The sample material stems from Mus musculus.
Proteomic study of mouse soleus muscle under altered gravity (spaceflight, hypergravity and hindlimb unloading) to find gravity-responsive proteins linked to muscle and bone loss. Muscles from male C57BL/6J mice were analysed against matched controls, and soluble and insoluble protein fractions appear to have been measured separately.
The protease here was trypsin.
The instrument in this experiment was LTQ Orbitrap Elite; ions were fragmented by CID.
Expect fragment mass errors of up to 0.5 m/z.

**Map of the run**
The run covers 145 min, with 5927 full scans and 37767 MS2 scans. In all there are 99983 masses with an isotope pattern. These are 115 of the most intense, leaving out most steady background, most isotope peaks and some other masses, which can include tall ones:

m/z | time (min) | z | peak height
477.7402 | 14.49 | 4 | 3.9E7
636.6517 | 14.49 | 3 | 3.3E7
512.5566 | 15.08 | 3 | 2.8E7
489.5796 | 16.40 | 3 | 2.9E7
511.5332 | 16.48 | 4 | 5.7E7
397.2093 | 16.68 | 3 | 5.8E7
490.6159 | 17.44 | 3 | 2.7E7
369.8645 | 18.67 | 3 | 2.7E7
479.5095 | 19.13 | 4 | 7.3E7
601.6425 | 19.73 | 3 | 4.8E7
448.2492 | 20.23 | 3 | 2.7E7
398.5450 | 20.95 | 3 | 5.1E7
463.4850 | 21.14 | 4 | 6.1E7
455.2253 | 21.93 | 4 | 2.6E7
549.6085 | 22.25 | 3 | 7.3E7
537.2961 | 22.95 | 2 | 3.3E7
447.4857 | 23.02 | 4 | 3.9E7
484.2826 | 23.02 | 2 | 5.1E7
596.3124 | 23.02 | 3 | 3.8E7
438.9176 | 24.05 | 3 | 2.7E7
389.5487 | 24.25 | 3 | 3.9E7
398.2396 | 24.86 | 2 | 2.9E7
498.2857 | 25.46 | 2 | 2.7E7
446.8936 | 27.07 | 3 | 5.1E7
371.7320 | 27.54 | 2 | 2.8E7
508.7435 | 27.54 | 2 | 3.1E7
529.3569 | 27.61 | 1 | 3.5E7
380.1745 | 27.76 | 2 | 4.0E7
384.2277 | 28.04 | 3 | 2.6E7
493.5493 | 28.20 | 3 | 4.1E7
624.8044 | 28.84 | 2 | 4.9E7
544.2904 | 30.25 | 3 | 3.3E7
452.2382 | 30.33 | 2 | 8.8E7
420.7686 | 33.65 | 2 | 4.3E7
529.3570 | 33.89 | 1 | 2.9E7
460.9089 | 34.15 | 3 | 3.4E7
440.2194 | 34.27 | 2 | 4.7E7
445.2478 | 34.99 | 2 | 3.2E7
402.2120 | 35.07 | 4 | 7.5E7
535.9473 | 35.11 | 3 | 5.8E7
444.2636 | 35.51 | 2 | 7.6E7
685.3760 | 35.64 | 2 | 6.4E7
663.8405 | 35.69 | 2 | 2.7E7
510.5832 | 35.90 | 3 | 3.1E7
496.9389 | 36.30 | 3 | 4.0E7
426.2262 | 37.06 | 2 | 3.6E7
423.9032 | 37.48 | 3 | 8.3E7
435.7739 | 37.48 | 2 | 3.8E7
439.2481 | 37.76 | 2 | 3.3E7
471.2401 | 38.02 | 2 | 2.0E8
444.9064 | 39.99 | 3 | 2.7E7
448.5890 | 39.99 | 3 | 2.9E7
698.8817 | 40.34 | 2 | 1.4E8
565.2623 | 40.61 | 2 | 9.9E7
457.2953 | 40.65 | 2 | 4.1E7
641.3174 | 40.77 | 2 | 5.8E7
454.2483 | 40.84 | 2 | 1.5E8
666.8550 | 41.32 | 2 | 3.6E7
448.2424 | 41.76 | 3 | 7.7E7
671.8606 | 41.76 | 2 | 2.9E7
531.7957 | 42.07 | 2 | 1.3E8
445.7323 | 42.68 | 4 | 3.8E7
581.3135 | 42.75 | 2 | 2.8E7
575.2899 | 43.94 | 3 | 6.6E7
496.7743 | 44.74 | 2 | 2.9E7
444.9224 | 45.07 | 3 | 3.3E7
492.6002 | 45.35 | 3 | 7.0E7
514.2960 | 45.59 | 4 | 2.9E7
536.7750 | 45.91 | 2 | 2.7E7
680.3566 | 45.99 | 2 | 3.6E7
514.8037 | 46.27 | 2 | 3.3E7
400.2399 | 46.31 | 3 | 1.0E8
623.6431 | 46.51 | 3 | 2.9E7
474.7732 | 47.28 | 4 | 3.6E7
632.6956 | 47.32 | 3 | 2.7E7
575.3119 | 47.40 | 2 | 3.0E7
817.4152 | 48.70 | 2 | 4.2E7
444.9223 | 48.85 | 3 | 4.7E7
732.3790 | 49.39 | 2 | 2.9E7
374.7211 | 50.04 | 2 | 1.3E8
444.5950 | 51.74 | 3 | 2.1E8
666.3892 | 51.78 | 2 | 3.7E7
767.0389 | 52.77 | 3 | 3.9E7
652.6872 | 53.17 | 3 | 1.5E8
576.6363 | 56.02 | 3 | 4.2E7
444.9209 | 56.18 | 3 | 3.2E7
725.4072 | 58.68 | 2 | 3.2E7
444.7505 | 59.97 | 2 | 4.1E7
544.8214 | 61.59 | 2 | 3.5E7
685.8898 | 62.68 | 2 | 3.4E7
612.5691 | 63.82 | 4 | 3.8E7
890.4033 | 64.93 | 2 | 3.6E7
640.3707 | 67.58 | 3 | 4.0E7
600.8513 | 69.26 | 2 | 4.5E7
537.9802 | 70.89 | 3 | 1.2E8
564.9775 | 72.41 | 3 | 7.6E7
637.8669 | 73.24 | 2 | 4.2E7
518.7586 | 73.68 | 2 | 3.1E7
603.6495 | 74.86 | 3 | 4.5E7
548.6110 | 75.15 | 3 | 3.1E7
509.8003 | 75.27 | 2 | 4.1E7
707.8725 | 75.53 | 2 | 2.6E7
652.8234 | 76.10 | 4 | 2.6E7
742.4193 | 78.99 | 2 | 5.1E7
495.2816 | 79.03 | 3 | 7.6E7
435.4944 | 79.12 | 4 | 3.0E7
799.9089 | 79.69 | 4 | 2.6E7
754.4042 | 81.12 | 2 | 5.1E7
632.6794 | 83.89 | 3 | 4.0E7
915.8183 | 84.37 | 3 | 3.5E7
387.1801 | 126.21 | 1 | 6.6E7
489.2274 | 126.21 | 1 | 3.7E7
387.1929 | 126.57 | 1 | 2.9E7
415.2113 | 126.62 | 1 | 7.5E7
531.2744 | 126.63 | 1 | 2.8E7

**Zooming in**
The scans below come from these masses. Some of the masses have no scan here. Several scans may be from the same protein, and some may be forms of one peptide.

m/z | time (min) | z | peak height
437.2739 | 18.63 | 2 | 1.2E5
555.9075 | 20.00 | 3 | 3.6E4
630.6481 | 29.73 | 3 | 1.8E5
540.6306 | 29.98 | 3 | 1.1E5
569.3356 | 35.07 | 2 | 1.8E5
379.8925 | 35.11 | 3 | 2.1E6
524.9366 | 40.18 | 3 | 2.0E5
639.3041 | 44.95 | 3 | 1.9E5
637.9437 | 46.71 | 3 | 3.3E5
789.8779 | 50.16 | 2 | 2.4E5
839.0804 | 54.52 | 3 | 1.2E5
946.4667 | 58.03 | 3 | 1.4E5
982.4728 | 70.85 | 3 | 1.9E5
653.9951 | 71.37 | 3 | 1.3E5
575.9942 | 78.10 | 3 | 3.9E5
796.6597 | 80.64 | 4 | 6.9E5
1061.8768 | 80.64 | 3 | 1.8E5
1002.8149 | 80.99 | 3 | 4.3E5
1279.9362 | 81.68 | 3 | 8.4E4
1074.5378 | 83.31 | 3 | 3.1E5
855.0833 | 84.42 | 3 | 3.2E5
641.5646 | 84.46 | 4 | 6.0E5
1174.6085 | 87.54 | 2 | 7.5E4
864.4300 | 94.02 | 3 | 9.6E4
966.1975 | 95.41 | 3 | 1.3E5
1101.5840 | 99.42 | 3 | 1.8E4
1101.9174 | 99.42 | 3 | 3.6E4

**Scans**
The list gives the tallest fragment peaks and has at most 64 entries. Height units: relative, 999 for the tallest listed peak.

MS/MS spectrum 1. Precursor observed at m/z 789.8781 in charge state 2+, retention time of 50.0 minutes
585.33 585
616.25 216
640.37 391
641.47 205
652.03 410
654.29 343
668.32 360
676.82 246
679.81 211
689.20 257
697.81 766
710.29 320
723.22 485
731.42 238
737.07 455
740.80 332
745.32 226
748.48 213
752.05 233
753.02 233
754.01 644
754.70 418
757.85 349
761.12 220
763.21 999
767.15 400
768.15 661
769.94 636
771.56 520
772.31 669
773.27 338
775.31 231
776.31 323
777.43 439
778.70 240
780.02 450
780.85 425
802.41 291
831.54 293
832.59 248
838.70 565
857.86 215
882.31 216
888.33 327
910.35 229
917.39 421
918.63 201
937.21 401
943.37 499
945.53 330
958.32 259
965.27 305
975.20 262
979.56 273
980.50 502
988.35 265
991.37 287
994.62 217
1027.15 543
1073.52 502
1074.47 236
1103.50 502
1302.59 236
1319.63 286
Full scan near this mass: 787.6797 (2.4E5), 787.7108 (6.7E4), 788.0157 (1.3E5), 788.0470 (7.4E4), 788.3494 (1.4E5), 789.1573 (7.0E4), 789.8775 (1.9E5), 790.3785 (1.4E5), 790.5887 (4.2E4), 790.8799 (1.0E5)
What it could be:
#1 LYAQDADGC[+57.0215]PIDIK - very strong
Peak annotations: y5 (585.33), y6 (745.32), y7 (802.41), y8 (917.39), y9 (988.35), y10 (1103.50), y11²⁺ (616.25), y12 (1302.59), y12²⁺ (652.03), b7 (777.43), b12 (1319.63)

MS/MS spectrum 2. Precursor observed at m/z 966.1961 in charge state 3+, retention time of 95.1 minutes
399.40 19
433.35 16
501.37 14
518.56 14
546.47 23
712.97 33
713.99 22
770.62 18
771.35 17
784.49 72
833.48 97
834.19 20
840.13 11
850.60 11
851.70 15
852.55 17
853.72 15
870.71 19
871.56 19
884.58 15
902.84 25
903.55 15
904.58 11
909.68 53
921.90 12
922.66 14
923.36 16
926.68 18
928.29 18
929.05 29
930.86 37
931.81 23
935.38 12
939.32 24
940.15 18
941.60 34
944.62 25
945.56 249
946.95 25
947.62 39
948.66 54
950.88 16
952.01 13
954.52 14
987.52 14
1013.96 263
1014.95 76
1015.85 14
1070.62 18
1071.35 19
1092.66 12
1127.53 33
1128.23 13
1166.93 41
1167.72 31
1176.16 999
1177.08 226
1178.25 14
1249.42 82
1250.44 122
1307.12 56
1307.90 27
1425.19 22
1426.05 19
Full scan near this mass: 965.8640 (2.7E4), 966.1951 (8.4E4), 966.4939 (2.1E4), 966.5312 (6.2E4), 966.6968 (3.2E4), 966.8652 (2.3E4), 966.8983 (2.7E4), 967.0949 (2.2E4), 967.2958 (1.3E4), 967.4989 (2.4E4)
What it could be:
#1 LGLDFPNLPYLIDGSHKITQSN[+0.9840]AILR - very weak
#2 LGLDFPN[+0.9840]LPYLIDGSHKITQSNAILR - very weak
#3 LGLDFPNLPYLIDGSHKITQ[+0.9840]SNAILR - very weak
Peak annotations for the leading candidate: y18²⁺ (1013.96), y21²⁺ (1176.16), y22³⁺ (833.48), y23²⁺ (1307.12), y24³⁺ (909.68)

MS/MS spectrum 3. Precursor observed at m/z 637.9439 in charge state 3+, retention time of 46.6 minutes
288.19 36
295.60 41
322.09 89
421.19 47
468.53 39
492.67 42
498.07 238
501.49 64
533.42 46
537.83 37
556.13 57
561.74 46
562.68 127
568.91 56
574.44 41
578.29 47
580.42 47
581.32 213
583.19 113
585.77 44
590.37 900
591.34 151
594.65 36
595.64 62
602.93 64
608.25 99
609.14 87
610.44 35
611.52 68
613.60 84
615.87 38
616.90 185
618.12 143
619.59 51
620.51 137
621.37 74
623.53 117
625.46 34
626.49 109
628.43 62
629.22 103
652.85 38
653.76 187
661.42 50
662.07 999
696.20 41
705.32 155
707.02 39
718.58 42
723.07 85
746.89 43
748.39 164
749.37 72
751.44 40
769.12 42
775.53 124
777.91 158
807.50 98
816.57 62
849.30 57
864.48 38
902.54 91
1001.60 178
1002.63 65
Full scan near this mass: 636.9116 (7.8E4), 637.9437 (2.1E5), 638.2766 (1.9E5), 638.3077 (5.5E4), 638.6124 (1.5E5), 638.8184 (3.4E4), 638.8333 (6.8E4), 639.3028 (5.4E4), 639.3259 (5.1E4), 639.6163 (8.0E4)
What it could be: none found

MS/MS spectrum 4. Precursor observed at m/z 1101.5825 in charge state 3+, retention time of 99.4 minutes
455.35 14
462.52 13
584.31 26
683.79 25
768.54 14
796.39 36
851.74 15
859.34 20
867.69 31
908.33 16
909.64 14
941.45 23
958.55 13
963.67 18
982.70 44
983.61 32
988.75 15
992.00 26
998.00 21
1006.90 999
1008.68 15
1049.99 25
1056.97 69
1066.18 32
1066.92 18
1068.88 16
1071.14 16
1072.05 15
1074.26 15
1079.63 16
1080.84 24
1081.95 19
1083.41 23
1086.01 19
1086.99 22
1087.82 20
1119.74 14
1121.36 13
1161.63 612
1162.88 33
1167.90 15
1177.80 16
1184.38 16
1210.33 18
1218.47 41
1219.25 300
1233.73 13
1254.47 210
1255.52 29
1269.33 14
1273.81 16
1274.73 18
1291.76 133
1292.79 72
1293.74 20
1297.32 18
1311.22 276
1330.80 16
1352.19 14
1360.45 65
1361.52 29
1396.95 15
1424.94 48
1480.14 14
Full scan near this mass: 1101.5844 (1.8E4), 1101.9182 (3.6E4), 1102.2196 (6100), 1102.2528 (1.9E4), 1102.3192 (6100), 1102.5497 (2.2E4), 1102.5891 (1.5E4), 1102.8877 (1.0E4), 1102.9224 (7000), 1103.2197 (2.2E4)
What it could be:
#1 LVNQEVLADPLVPPQLTIKDFYMTDSISR - strong
Peak annotations: y17²⁺ (1006.90), y22²⁺ (1254.47), y24²⁺ (1360.45), y25²⁺ (1424.94), b5 (584.31), b7 (796.39), b8 (867.69), b9 (982.70), b12 (1291.76), b9 isotope (983.61), b12 isotope (1292.79)

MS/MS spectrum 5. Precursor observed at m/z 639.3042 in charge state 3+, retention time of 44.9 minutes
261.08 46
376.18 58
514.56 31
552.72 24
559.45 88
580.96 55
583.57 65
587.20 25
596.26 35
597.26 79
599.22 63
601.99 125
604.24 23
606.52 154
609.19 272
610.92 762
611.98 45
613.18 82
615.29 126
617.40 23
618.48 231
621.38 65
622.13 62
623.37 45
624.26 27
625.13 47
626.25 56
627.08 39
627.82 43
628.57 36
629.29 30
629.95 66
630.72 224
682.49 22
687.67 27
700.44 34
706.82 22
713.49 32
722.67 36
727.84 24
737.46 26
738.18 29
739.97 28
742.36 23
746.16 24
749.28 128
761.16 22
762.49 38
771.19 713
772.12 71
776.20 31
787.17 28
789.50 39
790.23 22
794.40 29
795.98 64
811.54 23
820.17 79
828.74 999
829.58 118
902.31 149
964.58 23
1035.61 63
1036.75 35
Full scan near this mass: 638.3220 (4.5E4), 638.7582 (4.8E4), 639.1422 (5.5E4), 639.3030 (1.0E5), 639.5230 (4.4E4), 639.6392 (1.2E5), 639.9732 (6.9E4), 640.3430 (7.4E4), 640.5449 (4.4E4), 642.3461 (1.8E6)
What it could be:
#1 IM[+15.9949]DPNIVGNEH[+57.0215]YDVAR - weak
#2 IM[+15.9949]DPNIVGNE[+57.0215]HYDVAR - very weak
Peak annotations for the leading candidate: y9²⁺ (559.45), y10²⁺ (609.19), y13²⁺ (771.19), y14²⁺ (828.74), y15²⁺ (902.31), y15³⁺ (601.99), b2 (261.08), b3 (376.18), b5 (587.20), b6 (700.44)

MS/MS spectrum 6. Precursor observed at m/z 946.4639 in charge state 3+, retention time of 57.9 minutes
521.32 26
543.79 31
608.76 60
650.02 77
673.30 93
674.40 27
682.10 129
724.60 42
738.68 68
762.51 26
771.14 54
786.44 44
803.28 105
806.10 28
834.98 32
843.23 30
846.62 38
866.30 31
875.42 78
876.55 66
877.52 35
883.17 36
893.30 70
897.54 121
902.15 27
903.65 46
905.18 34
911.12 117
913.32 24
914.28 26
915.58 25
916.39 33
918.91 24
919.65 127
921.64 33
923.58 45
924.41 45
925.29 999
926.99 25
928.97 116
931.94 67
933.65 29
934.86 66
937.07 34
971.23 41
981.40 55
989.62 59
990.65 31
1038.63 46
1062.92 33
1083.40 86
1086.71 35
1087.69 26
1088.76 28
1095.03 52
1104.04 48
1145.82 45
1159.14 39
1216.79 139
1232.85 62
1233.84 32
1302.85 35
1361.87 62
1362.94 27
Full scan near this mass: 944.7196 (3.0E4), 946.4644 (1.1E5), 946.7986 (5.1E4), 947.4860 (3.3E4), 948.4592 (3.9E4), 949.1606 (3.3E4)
What it could be:
#1 TREGN[+0.9840]DLYHEM[+15.9949]IESGVINLKDATSK - very weak
#2 TREGNDLYHEM[+15.9949]IESGVIN[+0.9840]LKDATSK - very weak
Peak annotations for the leading candidate: y5 (521.32), y7 (762.51), y9 (989.62), y10 (1088.76), y11 (1145.82), y12 (1232.85), y13 (1361.87), b16²⁺ (925.29), b18²⁺ (1038.63), b20²⁺ (1159.14), b21²⁺ (1216.79), b23²⁺ (1302.85), b13²⁺ or y15-NH3²⁺ (803.28), y9 isotope (990.65), y12 isotope (1233.84), y13 isotope (1362.94)

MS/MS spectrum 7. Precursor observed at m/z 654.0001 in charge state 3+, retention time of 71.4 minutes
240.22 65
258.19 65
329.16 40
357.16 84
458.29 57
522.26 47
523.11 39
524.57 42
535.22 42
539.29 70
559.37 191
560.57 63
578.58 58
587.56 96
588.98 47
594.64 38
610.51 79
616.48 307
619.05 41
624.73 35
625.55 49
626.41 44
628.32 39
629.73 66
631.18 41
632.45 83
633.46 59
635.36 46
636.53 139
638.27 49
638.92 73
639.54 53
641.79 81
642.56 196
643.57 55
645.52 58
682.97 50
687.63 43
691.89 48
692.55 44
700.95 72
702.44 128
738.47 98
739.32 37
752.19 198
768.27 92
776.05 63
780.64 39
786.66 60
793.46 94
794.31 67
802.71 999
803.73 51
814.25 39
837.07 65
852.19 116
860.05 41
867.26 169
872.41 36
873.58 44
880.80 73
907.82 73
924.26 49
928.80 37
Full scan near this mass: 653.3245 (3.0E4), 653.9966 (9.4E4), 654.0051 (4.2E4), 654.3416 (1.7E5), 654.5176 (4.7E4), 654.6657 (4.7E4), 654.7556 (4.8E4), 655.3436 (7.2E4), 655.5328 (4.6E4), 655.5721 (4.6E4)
What it could be:
#1 AEGSVLDDEEIVE[+57.0215]TLRK - very weak
#2 AEGSVLD[+57.0215]DEEIVETLRK - very weak
#3 AEGSVLDDEE[+57.0215]IVETLRK - very weak
Peak annotations for the leading candidate: y6 (802.71), y11²⁺ (702.44), y14²⁺ (852.19), b3 (258.19), y9²⁺ or y15³⁺ (587.56), y6 isotope (803.73)

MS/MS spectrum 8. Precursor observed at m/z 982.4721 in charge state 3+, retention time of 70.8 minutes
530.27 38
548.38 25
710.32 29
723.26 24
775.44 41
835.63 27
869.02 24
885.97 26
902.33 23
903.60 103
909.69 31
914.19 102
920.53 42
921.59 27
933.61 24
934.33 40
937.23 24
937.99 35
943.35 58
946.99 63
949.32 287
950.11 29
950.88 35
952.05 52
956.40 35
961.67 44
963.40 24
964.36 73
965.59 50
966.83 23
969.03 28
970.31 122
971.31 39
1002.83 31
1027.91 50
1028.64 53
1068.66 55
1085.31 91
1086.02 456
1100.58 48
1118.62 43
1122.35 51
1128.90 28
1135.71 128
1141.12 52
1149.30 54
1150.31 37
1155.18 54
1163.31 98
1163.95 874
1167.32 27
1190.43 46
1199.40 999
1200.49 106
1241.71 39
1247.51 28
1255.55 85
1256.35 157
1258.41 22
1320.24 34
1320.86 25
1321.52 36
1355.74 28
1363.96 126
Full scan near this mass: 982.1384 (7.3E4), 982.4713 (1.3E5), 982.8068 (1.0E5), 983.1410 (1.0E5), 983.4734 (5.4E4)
What it could be:
#1 FASEIAGVDDLGTTGRGN[+0.9840]DMQVGTYIEK - weak
#2 FASEIAGVDDLGTTGRGNDMQ[+0.9840]VGTYIEK - very weak
#3 FASEIAGVDDLGTTGRGNDMQVGTYIEK with an M+1 precursor - very weak
Peak annotations for the leading candidate: y6 (710.32), y9 (1068.66), y15²⁺ (835.63), y16²⁺ (885.97), y17²⁺ (914.19), y19²⁺ (1028.64), y20²⁺ (1086.02), y21²⁺ (1135.71), y22²⁺ (1163.95), y23²⁺ (1199.40), y24²⁺ (1256.35), y25²⁺ (1320.86), y26²⁺ (1363.96), b5 (548.38), b8 (775.44), b5-H2O (530.27)

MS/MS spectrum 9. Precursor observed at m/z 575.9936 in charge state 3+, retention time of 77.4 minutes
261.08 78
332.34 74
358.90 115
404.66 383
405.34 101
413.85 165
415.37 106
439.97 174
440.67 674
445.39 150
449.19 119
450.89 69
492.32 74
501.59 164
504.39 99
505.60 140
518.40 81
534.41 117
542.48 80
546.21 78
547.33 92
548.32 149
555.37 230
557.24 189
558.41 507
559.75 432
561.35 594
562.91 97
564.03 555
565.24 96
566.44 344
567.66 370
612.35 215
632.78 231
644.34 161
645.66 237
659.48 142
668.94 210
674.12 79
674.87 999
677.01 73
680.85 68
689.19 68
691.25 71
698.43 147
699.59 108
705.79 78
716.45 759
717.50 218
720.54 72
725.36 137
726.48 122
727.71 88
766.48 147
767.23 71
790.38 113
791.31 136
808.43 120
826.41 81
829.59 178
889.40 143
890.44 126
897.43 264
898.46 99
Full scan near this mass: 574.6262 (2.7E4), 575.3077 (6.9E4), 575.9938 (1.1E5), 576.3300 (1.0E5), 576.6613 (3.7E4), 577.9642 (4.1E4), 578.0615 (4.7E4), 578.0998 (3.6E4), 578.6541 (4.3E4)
What it could be:
#1 LREAAALGDIRE[+57.0215]VQK - weak
Peak annotations: y5 (716.45), y5²⁺ (358.90), y6 (829.59), y6²⁺ (415.37), y8²⁺ (501.59), b6 (612.35), b7 (725.36), b9 (897.43), b9²⁺ (449.19), b12²⁺ (677.01), b14²⁺ (790.38), y5-H2O (698.43), y8-H2O²⁺ (492.32), y5 isotope (717.50), b9 isotope (898.46)

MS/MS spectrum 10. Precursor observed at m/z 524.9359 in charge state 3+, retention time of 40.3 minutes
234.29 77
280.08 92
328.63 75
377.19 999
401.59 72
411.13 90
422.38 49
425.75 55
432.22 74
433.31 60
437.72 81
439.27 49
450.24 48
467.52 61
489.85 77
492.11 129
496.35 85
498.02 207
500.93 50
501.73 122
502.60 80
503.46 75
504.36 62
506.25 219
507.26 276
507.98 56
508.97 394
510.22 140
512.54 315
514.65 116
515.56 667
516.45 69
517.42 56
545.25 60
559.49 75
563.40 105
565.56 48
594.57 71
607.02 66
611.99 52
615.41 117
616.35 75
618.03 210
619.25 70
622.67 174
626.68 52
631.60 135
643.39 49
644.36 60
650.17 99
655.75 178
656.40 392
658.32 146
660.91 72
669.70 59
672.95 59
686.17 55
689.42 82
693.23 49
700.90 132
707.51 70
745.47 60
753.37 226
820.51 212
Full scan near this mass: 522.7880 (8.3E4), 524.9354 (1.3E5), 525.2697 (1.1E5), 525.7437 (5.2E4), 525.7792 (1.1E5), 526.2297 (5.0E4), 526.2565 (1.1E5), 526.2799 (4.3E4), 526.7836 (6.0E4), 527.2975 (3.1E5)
What it could be: unknown

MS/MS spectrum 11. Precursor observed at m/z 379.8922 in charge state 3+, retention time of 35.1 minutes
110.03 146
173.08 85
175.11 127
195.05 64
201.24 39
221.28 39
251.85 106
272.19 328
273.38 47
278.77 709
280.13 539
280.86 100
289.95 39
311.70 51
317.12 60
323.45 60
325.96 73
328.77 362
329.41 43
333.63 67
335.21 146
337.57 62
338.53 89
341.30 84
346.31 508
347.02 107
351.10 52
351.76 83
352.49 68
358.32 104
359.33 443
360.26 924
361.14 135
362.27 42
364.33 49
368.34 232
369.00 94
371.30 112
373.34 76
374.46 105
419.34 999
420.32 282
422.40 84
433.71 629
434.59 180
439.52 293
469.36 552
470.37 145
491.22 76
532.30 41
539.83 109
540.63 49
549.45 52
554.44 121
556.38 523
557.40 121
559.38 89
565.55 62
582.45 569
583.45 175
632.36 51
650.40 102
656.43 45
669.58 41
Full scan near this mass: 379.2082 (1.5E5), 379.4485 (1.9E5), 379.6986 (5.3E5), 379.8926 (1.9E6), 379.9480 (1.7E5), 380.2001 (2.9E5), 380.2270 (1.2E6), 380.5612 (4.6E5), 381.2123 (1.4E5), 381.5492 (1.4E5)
What it could be:
#1 RLAQIHFPR - very strong
Peak annotations: y1 (175.11), y2 (272.19), y3 (419.34), y4 (556.38), y4²⁺ (278.77), y5 (669.58), y5²⁺ (335.21), b3 (341.30), b4 (469.36), b5 (582.45), b6²⁺ (360.26), b7²⁺ (433.71), imm. H (110.03), y3 isotope (420.32), b4 isotope (470.37), y4 isotope (557.40), b5 isotope (583.45)

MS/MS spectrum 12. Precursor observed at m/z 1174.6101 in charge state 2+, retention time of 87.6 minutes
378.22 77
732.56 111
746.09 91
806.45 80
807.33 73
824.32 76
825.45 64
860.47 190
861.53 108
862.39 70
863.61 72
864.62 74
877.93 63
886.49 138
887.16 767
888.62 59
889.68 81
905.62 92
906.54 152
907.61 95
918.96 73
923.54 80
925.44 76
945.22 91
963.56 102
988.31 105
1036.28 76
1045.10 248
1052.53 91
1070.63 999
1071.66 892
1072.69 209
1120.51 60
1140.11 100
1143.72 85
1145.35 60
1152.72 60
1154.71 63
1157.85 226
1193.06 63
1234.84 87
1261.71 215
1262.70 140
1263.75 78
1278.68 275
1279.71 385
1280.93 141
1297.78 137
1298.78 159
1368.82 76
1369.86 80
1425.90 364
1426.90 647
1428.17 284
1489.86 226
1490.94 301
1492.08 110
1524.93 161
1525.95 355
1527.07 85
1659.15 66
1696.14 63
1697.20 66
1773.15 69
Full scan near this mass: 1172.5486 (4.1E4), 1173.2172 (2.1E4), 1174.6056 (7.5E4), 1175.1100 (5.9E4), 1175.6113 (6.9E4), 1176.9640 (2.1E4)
What it could be:
#1 NFYGGN[+0.9840]GIVGAQVPLGAGIALAC[+57.0215]K - moderate
#2 N[+0.9840]FYGGNGIVGAQVPLGAGIALAC[+57.0215]K - very weak
Peak annotations for the leading candidate: y3 (378.22), y7 (732.56), y9 (860.47), y11 (1070.63), y13 (1297.78), y14 (1368.82), y15 (1425.90), y16 (1524.93), b8 (824.32), b9 (923.54), b13 (1278.68), y12-NH3 (1152.72), b8-H2O (806.45), b9-NH3 (906.54), b10-NH3 (963.56), b13-NH3 (1261.71), y19²⁺ or b9-H2O (905.62), y9 isotope (861.53), b9-NH3 isotope (907.61), b13-NH3 isotope (1262.70), y14 isotope (1369.86)

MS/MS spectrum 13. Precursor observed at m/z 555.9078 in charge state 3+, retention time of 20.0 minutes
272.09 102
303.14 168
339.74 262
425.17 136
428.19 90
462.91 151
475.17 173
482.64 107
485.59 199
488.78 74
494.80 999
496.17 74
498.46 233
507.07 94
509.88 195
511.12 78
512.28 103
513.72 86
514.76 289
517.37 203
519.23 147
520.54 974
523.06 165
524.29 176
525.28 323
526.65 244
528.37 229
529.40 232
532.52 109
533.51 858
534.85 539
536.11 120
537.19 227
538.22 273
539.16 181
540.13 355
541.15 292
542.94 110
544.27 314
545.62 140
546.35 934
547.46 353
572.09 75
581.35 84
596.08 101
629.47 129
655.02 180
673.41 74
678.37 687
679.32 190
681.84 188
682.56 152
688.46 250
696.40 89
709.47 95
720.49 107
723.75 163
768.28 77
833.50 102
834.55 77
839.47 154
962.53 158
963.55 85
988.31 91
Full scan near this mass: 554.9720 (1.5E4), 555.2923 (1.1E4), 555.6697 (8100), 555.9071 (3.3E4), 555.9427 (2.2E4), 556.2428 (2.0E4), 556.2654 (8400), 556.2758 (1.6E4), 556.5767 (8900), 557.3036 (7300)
What it could be:
#1 [+57.0215]-YHGHSM[+15.9949]SDPGVSYR - very weak
#2 YH[+57.0215]GHSM[+15.9949]SDPGVSYR - very weak
#3 YHGH[+57.0215]SM[+15.9949]SDPGVSYR - very weak
Peak annotations for the leading candidate: y3 (425.17), y4 (524.29), y5 (581.35), y6 (678.37), y12²⁺ (655.02), b8 (988.31), b8²⁺ (494.80), b10²⁺ (572.09), b6-H2O (768.28), y6 isotope (679.32)

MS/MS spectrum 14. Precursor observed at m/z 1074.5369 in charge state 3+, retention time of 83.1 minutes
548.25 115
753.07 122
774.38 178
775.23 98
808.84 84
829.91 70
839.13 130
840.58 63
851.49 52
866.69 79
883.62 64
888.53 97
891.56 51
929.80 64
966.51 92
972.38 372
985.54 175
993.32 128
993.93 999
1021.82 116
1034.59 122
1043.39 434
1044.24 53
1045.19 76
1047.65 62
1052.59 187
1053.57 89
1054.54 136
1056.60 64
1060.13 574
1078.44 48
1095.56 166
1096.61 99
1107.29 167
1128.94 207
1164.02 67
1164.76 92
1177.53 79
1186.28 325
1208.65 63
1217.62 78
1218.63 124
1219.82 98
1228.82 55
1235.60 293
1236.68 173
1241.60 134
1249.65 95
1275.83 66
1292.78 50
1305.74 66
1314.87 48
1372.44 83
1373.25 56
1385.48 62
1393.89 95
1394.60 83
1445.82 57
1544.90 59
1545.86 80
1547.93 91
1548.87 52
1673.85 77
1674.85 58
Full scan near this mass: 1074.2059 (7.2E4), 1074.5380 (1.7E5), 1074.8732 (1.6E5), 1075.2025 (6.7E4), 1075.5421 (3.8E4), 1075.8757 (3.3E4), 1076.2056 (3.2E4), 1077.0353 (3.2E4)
What it could be:
#1 VAVGQEQAFSVNTRGAGGQGQLDVRM[+15.9949]TSPSR with an M+2 precursor - moderate
Peak annotations: y10 (1177.53), y11 (1305.74), y14 (1547.93), y14²⁺ (774.38), y20²⁺ (1052.59), b15 (1544.90), b16²⁺ (808.84), b19²⁺ (929.80), b21²⁺ (1021.82), b22²⁺ (1078.44), y14 isotope (1548.87)

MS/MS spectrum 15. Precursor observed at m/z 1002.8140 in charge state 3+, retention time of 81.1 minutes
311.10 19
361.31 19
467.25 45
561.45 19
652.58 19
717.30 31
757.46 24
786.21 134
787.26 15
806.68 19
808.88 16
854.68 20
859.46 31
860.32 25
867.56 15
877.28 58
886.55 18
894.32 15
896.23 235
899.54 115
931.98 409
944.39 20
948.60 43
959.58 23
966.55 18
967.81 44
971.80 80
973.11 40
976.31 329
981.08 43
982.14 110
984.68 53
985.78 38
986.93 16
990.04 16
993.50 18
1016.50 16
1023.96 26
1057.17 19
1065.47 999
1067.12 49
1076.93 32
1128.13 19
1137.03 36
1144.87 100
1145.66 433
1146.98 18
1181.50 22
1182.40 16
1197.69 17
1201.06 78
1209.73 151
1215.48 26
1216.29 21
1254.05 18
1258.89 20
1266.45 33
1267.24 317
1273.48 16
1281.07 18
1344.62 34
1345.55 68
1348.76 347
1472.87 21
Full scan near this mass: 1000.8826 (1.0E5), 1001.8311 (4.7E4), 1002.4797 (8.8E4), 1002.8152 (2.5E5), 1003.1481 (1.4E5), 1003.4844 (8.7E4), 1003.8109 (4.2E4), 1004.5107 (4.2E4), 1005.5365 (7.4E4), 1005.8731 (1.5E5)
What it could be:
#1 YFYDQC[+57.0215]PAVAGYGPIEQ[+0.9840]LPDYNRIR - weak
#2 YFYDQC[+57.0215]PAVAGYGPIEQLPDYN[+0.9840]RIR - very weak
Peak annotations for the leading candidate: y7²⁺ (467.25), y15²⁺ (896.23), y16²⁺ (931.98), y19²⁺ (1065.47), y20²⁺ (1145.66), y21²⁺ (1209.73), y22²⁺ (1267.24), y23²⁺ (1348.76), y23³⁺ (899.54), y24³⁺ (948.60), b5 (717.30), b6 (877.28), b10 (1215.48), b17²⁺ (981.08), b17-H2O²⁺ (971.80), b19-H2O²⁺ (1076.93), y13²⁺ or b14-H2O²⁺ (786.21), b10 isotope (1216.29)

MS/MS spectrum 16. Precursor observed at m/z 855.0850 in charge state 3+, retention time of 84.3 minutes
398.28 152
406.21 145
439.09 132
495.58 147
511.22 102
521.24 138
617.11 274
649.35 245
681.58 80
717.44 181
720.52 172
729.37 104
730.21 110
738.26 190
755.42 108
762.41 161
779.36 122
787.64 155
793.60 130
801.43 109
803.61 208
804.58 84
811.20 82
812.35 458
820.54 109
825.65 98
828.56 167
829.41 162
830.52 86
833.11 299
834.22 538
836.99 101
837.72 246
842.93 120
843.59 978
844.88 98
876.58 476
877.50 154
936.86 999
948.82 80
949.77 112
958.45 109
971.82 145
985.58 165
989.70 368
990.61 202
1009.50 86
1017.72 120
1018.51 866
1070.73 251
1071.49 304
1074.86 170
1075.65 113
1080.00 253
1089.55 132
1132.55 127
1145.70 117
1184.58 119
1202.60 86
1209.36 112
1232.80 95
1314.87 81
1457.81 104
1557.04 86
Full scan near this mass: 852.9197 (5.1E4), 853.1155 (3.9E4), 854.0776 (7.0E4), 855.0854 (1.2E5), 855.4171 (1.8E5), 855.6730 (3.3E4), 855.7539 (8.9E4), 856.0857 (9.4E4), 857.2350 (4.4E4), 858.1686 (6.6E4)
What it could be:
#1 EGNDLYHEMIESGVINLKDATSK - very strong
Peak annotations: y4 (406.21), y5 (521.24), y6 (649.35), y7 (762.41), y8 (876.58), y8²⁺ (439.09), y9 (989.70), y9²⁺ (495.58), y11 (1145.70), y12 (1232.80), y12²⁺ (617.11), y13²⁺ (681.58), y15²⁺ (803.61), y17²⁺ (936.86), y18²⁺ (1018.51), y19²⁺ (1074.86), y20²⁺ (1132.55), y20³⁺ (755.42), b8 (958.45), b9 (1089.55), b10 (1202.60), b15²⁺ (844.88), b19²⁺ (1080.00), b22²⁺ (1209.36), b4-H2O (398.28), b5-H2O (511.22), b9-H2O (1071.49), b10-H2O (1184.58), a7 (801.43), y14²⁺ or b13²⁺ (738.26), y22³⁺ or b7-NH3 (812.35), b19-H2O²⁺ or y10-H2O (1070.73), y8 isotope (877.50), y9 isotope (990.61)

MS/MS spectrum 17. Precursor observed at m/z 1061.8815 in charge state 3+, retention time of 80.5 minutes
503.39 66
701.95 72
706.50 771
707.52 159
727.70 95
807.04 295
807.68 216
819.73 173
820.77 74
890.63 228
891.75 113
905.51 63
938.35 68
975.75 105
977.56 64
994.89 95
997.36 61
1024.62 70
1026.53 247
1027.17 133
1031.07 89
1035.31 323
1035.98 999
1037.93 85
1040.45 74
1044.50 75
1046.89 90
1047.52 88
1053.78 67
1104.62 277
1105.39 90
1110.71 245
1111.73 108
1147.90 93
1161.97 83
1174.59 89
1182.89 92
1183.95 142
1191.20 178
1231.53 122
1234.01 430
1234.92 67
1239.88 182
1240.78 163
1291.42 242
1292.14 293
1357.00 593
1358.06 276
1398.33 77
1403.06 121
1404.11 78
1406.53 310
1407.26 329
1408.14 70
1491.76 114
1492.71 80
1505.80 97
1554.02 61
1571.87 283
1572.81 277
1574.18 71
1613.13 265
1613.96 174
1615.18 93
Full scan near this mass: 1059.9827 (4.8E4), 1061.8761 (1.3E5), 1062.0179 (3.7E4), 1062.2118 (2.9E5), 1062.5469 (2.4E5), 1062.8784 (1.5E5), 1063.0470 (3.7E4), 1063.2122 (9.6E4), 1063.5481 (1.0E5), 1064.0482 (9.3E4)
What it could be:
#1 TTGIVMDSGDGVTHTVPIYEGYALPHAILR - very strong
Peak annotations: y6 (706.50), y7 (819.73), y8 (890.63), y9 (1053.78), y10 (1110.71), y12 (1403.06), y12²⁺ (701.95), y14 (1613.13), y14²⁺ (807.04), y18²⁺ (1026.53), y21²⁺ (1161.97), y23²⁺ (1234.01), y24²⁺ (1291.42), y26²⁺ (1406.53), y28²⁺ (1491.76), y28³⁺ (994.89), b10 (977.56), b16 (1571.87), b20²⁺ (1037.93), b22²⁺ (1147.90), y17²⁺ or y27³⁺ (975.75), y11 or b24²⁺ (1239.88), y25²⁺ or b26²⁺ (1357.00), y6 isotope (707.52), y7 isotope (820.77), y10 isotope (1111.73), y12 isotope (1404.11), b16 isotope (1572.81), y14 isotope (1613.96)

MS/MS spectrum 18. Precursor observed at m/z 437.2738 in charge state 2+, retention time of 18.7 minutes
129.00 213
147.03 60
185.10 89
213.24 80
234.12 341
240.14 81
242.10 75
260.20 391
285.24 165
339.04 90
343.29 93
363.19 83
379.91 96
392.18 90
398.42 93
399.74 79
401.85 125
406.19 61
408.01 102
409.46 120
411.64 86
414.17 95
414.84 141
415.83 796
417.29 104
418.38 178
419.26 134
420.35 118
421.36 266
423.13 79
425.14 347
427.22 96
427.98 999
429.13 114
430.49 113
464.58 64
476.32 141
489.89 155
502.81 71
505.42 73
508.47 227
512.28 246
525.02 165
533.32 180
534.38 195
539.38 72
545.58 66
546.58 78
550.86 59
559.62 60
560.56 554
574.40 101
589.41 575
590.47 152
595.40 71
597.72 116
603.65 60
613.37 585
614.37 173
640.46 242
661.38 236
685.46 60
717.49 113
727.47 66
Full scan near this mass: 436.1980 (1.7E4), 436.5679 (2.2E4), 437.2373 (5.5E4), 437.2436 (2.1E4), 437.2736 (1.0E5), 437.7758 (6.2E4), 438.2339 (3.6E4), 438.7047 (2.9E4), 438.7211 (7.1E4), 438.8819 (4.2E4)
What it could be:
#1 [+57.0215]-VKLIESK - weak
#2 VK[+57.0215]LIESK - very weak
Peak annotations for the leading candidate: y1 (147.03), y2 (234.12), y3 (363.19), y4 (476.32), y5 (589.41), y6 (717.49), b2 (285.24), b3 (398.42), b5 (640.46), b6 (727.47), parent-H2O²⁺ (427.98), y5 isotope (590.47)

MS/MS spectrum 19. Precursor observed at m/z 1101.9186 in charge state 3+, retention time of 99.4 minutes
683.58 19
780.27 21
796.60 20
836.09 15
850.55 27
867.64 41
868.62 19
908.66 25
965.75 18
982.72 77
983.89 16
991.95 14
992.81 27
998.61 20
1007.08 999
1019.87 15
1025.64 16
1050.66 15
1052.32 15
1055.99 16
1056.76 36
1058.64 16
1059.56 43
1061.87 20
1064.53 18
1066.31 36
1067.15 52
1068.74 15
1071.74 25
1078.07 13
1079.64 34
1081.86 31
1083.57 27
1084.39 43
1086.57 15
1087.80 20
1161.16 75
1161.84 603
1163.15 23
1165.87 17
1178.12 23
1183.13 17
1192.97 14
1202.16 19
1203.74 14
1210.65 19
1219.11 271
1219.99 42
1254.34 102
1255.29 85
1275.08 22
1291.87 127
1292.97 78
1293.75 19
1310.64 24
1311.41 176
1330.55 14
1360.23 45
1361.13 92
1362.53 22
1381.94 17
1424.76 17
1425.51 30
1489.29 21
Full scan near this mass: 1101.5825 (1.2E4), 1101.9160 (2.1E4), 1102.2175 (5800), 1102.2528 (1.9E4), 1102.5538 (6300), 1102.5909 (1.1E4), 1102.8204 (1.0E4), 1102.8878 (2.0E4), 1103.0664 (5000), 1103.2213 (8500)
What it could be:
#1 LVNQEVLADPLVPPQ[+0.9840]LTIKDFYMTDSISR - very weak
Peak annotations: y17²⁺ (1007.08), y18²⁺ (1056.76), y20²⁺ (1161.84), y21²⁺ (1219.11), y23²⁺ (1311.41), y24²⁺ (1361.13), y25²⁺ (1425.51), y26²⁺ (1489.29), b7 (796.60), b8 (867.64), b9 (982.72), b10 (1079.64), b12 (1291.87), b8-NH3 (850.55), b8 isotope (868.62), b9 isotope (983.89), b12 isotope (1292.97)

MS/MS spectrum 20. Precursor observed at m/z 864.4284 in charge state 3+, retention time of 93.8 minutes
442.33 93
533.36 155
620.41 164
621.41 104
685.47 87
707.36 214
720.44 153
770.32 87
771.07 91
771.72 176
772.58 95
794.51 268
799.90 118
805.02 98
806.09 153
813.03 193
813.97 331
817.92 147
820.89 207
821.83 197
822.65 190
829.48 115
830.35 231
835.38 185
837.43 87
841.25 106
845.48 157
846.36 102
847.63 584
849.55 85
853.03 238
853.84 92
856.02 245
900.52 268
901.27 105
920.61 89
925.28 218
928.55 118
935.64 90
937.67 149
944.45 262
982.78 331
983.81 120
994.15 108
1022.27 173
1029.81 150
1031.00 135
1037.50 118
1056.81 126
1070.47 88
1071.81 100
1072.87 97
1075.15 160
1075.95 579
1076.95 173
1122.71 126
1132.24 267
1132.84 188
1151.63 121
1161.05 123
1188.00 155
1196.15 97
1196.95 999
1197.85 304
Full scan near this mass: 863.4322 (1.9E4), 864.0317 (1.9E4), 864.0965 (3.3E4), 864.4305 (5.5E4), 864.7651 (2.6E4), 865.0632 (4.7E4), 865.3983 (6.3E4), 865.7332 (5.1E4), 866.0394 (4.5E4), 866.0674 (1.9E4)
What it could be: unassigned

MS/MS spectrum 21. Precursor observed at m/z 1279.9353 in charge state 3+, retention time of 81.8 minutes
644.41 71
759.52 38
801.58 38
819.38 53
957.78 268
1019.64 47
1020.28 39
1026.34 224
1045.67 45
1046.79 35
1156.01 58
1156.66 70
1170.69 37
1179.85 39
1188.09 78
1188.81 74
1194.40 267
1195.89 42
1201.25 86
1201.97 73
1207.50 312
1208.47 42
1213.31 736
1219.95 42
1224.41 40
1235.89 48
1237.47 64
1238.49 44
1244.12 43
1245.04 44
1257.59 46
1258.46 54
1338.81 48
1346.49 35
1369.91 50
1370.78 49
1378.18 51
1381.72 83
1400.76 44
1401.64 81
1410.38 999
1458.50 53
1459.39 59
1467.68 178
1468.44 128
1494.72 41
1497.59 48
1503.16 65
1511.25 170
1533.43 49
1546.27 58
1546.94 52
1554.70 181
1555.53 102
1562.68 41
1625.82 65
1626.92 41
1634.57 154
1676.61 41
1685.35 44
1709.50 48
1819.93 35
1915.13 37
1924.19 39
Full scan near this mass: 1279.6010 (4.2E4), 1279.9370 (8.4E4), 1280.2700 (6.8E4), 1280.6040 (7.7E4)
What it could be:
#1 SLGPNTC[+57.0215]SSNGSSLYFIHGPN[+0.9840]LYC[+57.0215]YSSIDKLNAAK with an M+1 precursor - weak
#2 SLGPNTC[+57.0215]SSN[+0.9840]GSSLYFIHGPNLYC[+57.0215]YSSIDKLNAAK with an M+1 precursor - very weak
Peak annotations for the leading candidate: y6 (644.41), y7 (759.52), y17²⁺ (957.78), y18²⁺ (1026.34), y20²⁺ (1156.66), y24²⁺ (1381.72), y25²⁺ (1410.38), y26²⁺ (1467.68), y28²⁺ (1554.70), y29²⁺ (1634.57), y33³⁺ (1213.31), b33³⁺ (1207.50), b33-H2O³⁺ (1201.25), y25-NH3²⁺ or y25-H2O²⁺ (1401.64)

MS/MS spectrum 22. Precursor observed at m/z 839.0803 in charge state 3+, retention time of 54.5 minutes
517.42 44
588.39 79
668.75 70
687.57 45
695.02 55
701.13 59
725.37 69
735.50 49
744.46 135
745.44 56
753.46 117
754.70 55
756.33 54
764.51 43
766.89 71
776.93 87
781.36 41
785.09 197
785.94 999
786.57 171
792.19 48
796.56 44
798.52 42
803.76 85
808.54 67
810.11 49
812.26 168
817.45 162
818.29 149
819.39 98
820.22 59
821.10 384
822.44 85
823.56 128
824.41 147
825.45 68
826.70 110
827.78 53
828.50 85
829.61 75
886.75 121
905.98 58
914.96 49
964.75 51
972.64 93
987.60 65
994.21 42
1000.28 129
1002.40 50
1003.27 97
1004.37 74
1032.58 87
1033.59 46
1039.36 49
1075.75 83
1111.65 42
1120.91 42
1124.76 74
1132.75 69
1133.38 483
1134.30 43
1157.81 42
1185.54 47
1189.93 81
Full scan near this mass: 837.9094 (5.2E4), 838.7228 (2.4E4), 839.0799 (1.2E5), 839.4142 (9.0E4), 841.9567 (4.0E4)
What it could be:
#1 HIDC[+57.0215]AQVYQNEK[+57.0215]EVGVALQEK - weak
#2 HIDC[+57.0215]AQVYQNE[+57.0215]KEVGVALQEK - very weak
#3 HIDC[+57.0215]AQVYQNEKE[+57.0215]VGVALQEK - very weak
Peak annotations for the leading candidate: y4 (517.42), y5 (588.39), y6 (687.57), y7 (744.46), y9 (972.64), y10 (1157.81), y12²⁺ (701.13), y18²⁺ (1075.75), y19²⁺ (1133.38), y20²⁺ (1189.93), b6 (725.37), b7 (824.41), b8 (987.60), b14²⁺ (886.75), b15²⁺ (914.96), b17²⁺ (1000.28), y7 isotope (745.44)

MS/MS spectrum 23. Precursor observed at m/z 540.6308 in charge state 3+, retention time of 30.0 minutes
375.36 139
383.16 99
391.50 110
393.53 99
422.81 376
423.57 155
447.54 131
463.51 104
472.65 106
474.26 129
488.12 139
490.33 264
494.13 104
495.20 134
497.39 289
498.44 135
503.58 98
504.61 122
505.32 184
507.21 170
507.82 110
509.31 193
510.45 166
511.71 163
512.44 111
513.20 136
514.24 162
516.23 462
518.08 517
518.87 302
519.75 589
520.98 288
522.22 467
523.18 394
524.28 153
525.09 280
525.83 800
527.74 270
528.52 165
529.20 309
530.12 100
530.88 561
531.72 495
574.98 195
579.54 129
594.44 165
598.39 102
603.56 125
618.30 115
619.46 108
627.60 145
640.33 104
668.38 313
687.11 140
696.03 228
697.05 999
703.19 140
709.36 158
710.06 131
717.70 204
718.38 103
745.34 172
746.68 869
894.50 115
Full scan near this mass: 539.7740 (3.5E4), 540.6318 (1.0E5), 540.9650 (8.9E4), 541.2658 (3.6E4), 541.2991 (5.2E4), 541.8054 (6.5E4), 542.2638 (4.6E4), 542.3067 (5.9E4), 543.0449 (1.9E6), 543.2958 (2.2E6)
What it could be: unidentified

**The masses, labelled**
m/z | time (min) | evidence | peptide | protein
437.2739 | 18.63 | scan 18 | [+57.0215]-VKLIESK (uncertain) | Txn (or a close relative), if the peptide is right
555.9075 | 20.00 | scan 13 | [+57.0215]-YHGHSM[+15.9949]SDPGVSYR (only a guess) | Pdha1, if the peptide is right
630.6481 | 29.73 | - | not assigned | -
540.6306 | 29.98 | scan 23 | not assigned | -
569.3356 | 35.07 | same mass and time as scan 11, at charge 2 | RLAQIHFPR | Serpina1a (or a close relative)
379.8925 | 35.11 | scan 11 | RLAQIHFPR | Serpina1a (or a close relative)
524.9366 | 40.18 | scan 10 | not assigned | -
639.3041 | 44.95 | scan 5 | IM[+15.9949]DPNIVGNEH[+57.0215]YDVAR (only a guess) | Atp5f1b, if the peptide is right
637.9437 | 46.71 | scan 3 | not assigned | -
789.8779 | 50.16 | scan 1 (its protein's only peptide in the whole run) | LYAQDADGC[+57.0215]PIDIK | Flnc (rests on one peptide)
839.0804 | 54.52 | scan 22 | HIDC[+57.0215]AQVYQNEK[+57.0215]EVGVALQEK (uncertain) | Akr1b1, if the peptide is right
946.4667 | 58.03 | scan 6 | TREGN[+0.9840]DLYHEM[+15.9949]IESGVINLKDATSK (only a guess) | Atp5f1b, if the peptide is right
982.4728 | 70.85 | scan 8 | FASEIAGVDDLGTTGRGN[+0.9840]DMQVGTYIEK (uncertain) | Ndufs1, if the peptide is right
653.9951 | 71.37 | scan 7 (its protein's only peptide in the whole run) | AEGSVLDDEEIVE[+57.0215]TLRK (only a guess) | Dnah14, if the peptide is right (rests on one peptide)
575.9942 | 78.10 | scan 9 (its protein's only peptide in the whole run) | LREAAALGDIRE[+57.0215]VQK (uncertain) | Ankrd40, if the peptide is right (rests on one peptide)
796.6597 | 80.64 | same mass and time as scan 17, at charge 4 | TTGIVMDSGDGVTHTVPIYEGYALPHAILR | Actb (or a close relative)
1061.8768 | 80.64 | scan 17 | TTGIVMDSGDGVTHTVPIYEGYALPHAILR | Actb (or a close relative)
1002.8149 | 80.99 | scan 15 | YFYDQC[+57.0215]PAVAGYGPIEQ[+0.9840]LPDYNRIR (only a guess) | Uqcrc1, if the peptide is right
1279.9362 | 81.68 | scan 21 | SLGPNTC[+57.0215]SSNGSSLYFIHGPN[+0.9840]LYC[+57.0215]YSSIDKLNAAK with an M+1 precursor (uncertain) | Hpx, if the peptide is right
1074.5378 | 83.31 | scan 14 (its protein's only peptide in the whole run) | VAVGQEQAFSVNTRGAGGQGQLDVRM[+15.9949]TSPSR with an M+2 precursor (uncertain) | Flnc, if the peptide is right (rests on one peptide)
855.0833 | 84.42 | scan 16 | EGNDLYHEMIESGVINLKDATSK | Atp5f1b
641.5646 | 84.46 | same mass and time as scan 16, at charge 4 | EGNDLYHEMIESGVINLKDATSK | Atp5f1b
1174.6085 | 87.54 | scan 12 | NFYGGN[+0.9840]GIVGAQVPLGAGIALAC[+57.0215]K (site uncertain) | Pdha1
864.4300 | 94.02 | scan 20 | not assigned | -
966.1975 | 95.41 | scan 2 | LGLDFPNLPYLIDGSHKITQSN[+0.9840]AILR (only a guess) | Gstm1 (or a close relative), if the peptide is right
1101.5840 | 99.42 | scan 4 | LVNQEVLADPLVPPQLTIKDFYMTDSISR | Ndufs1
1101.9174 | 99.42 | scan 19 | LVNQEVLADPLVPPQ[+0.9840]LTIKDFYMTDSISR (only a guess) | Ndufs1, if the peptide is right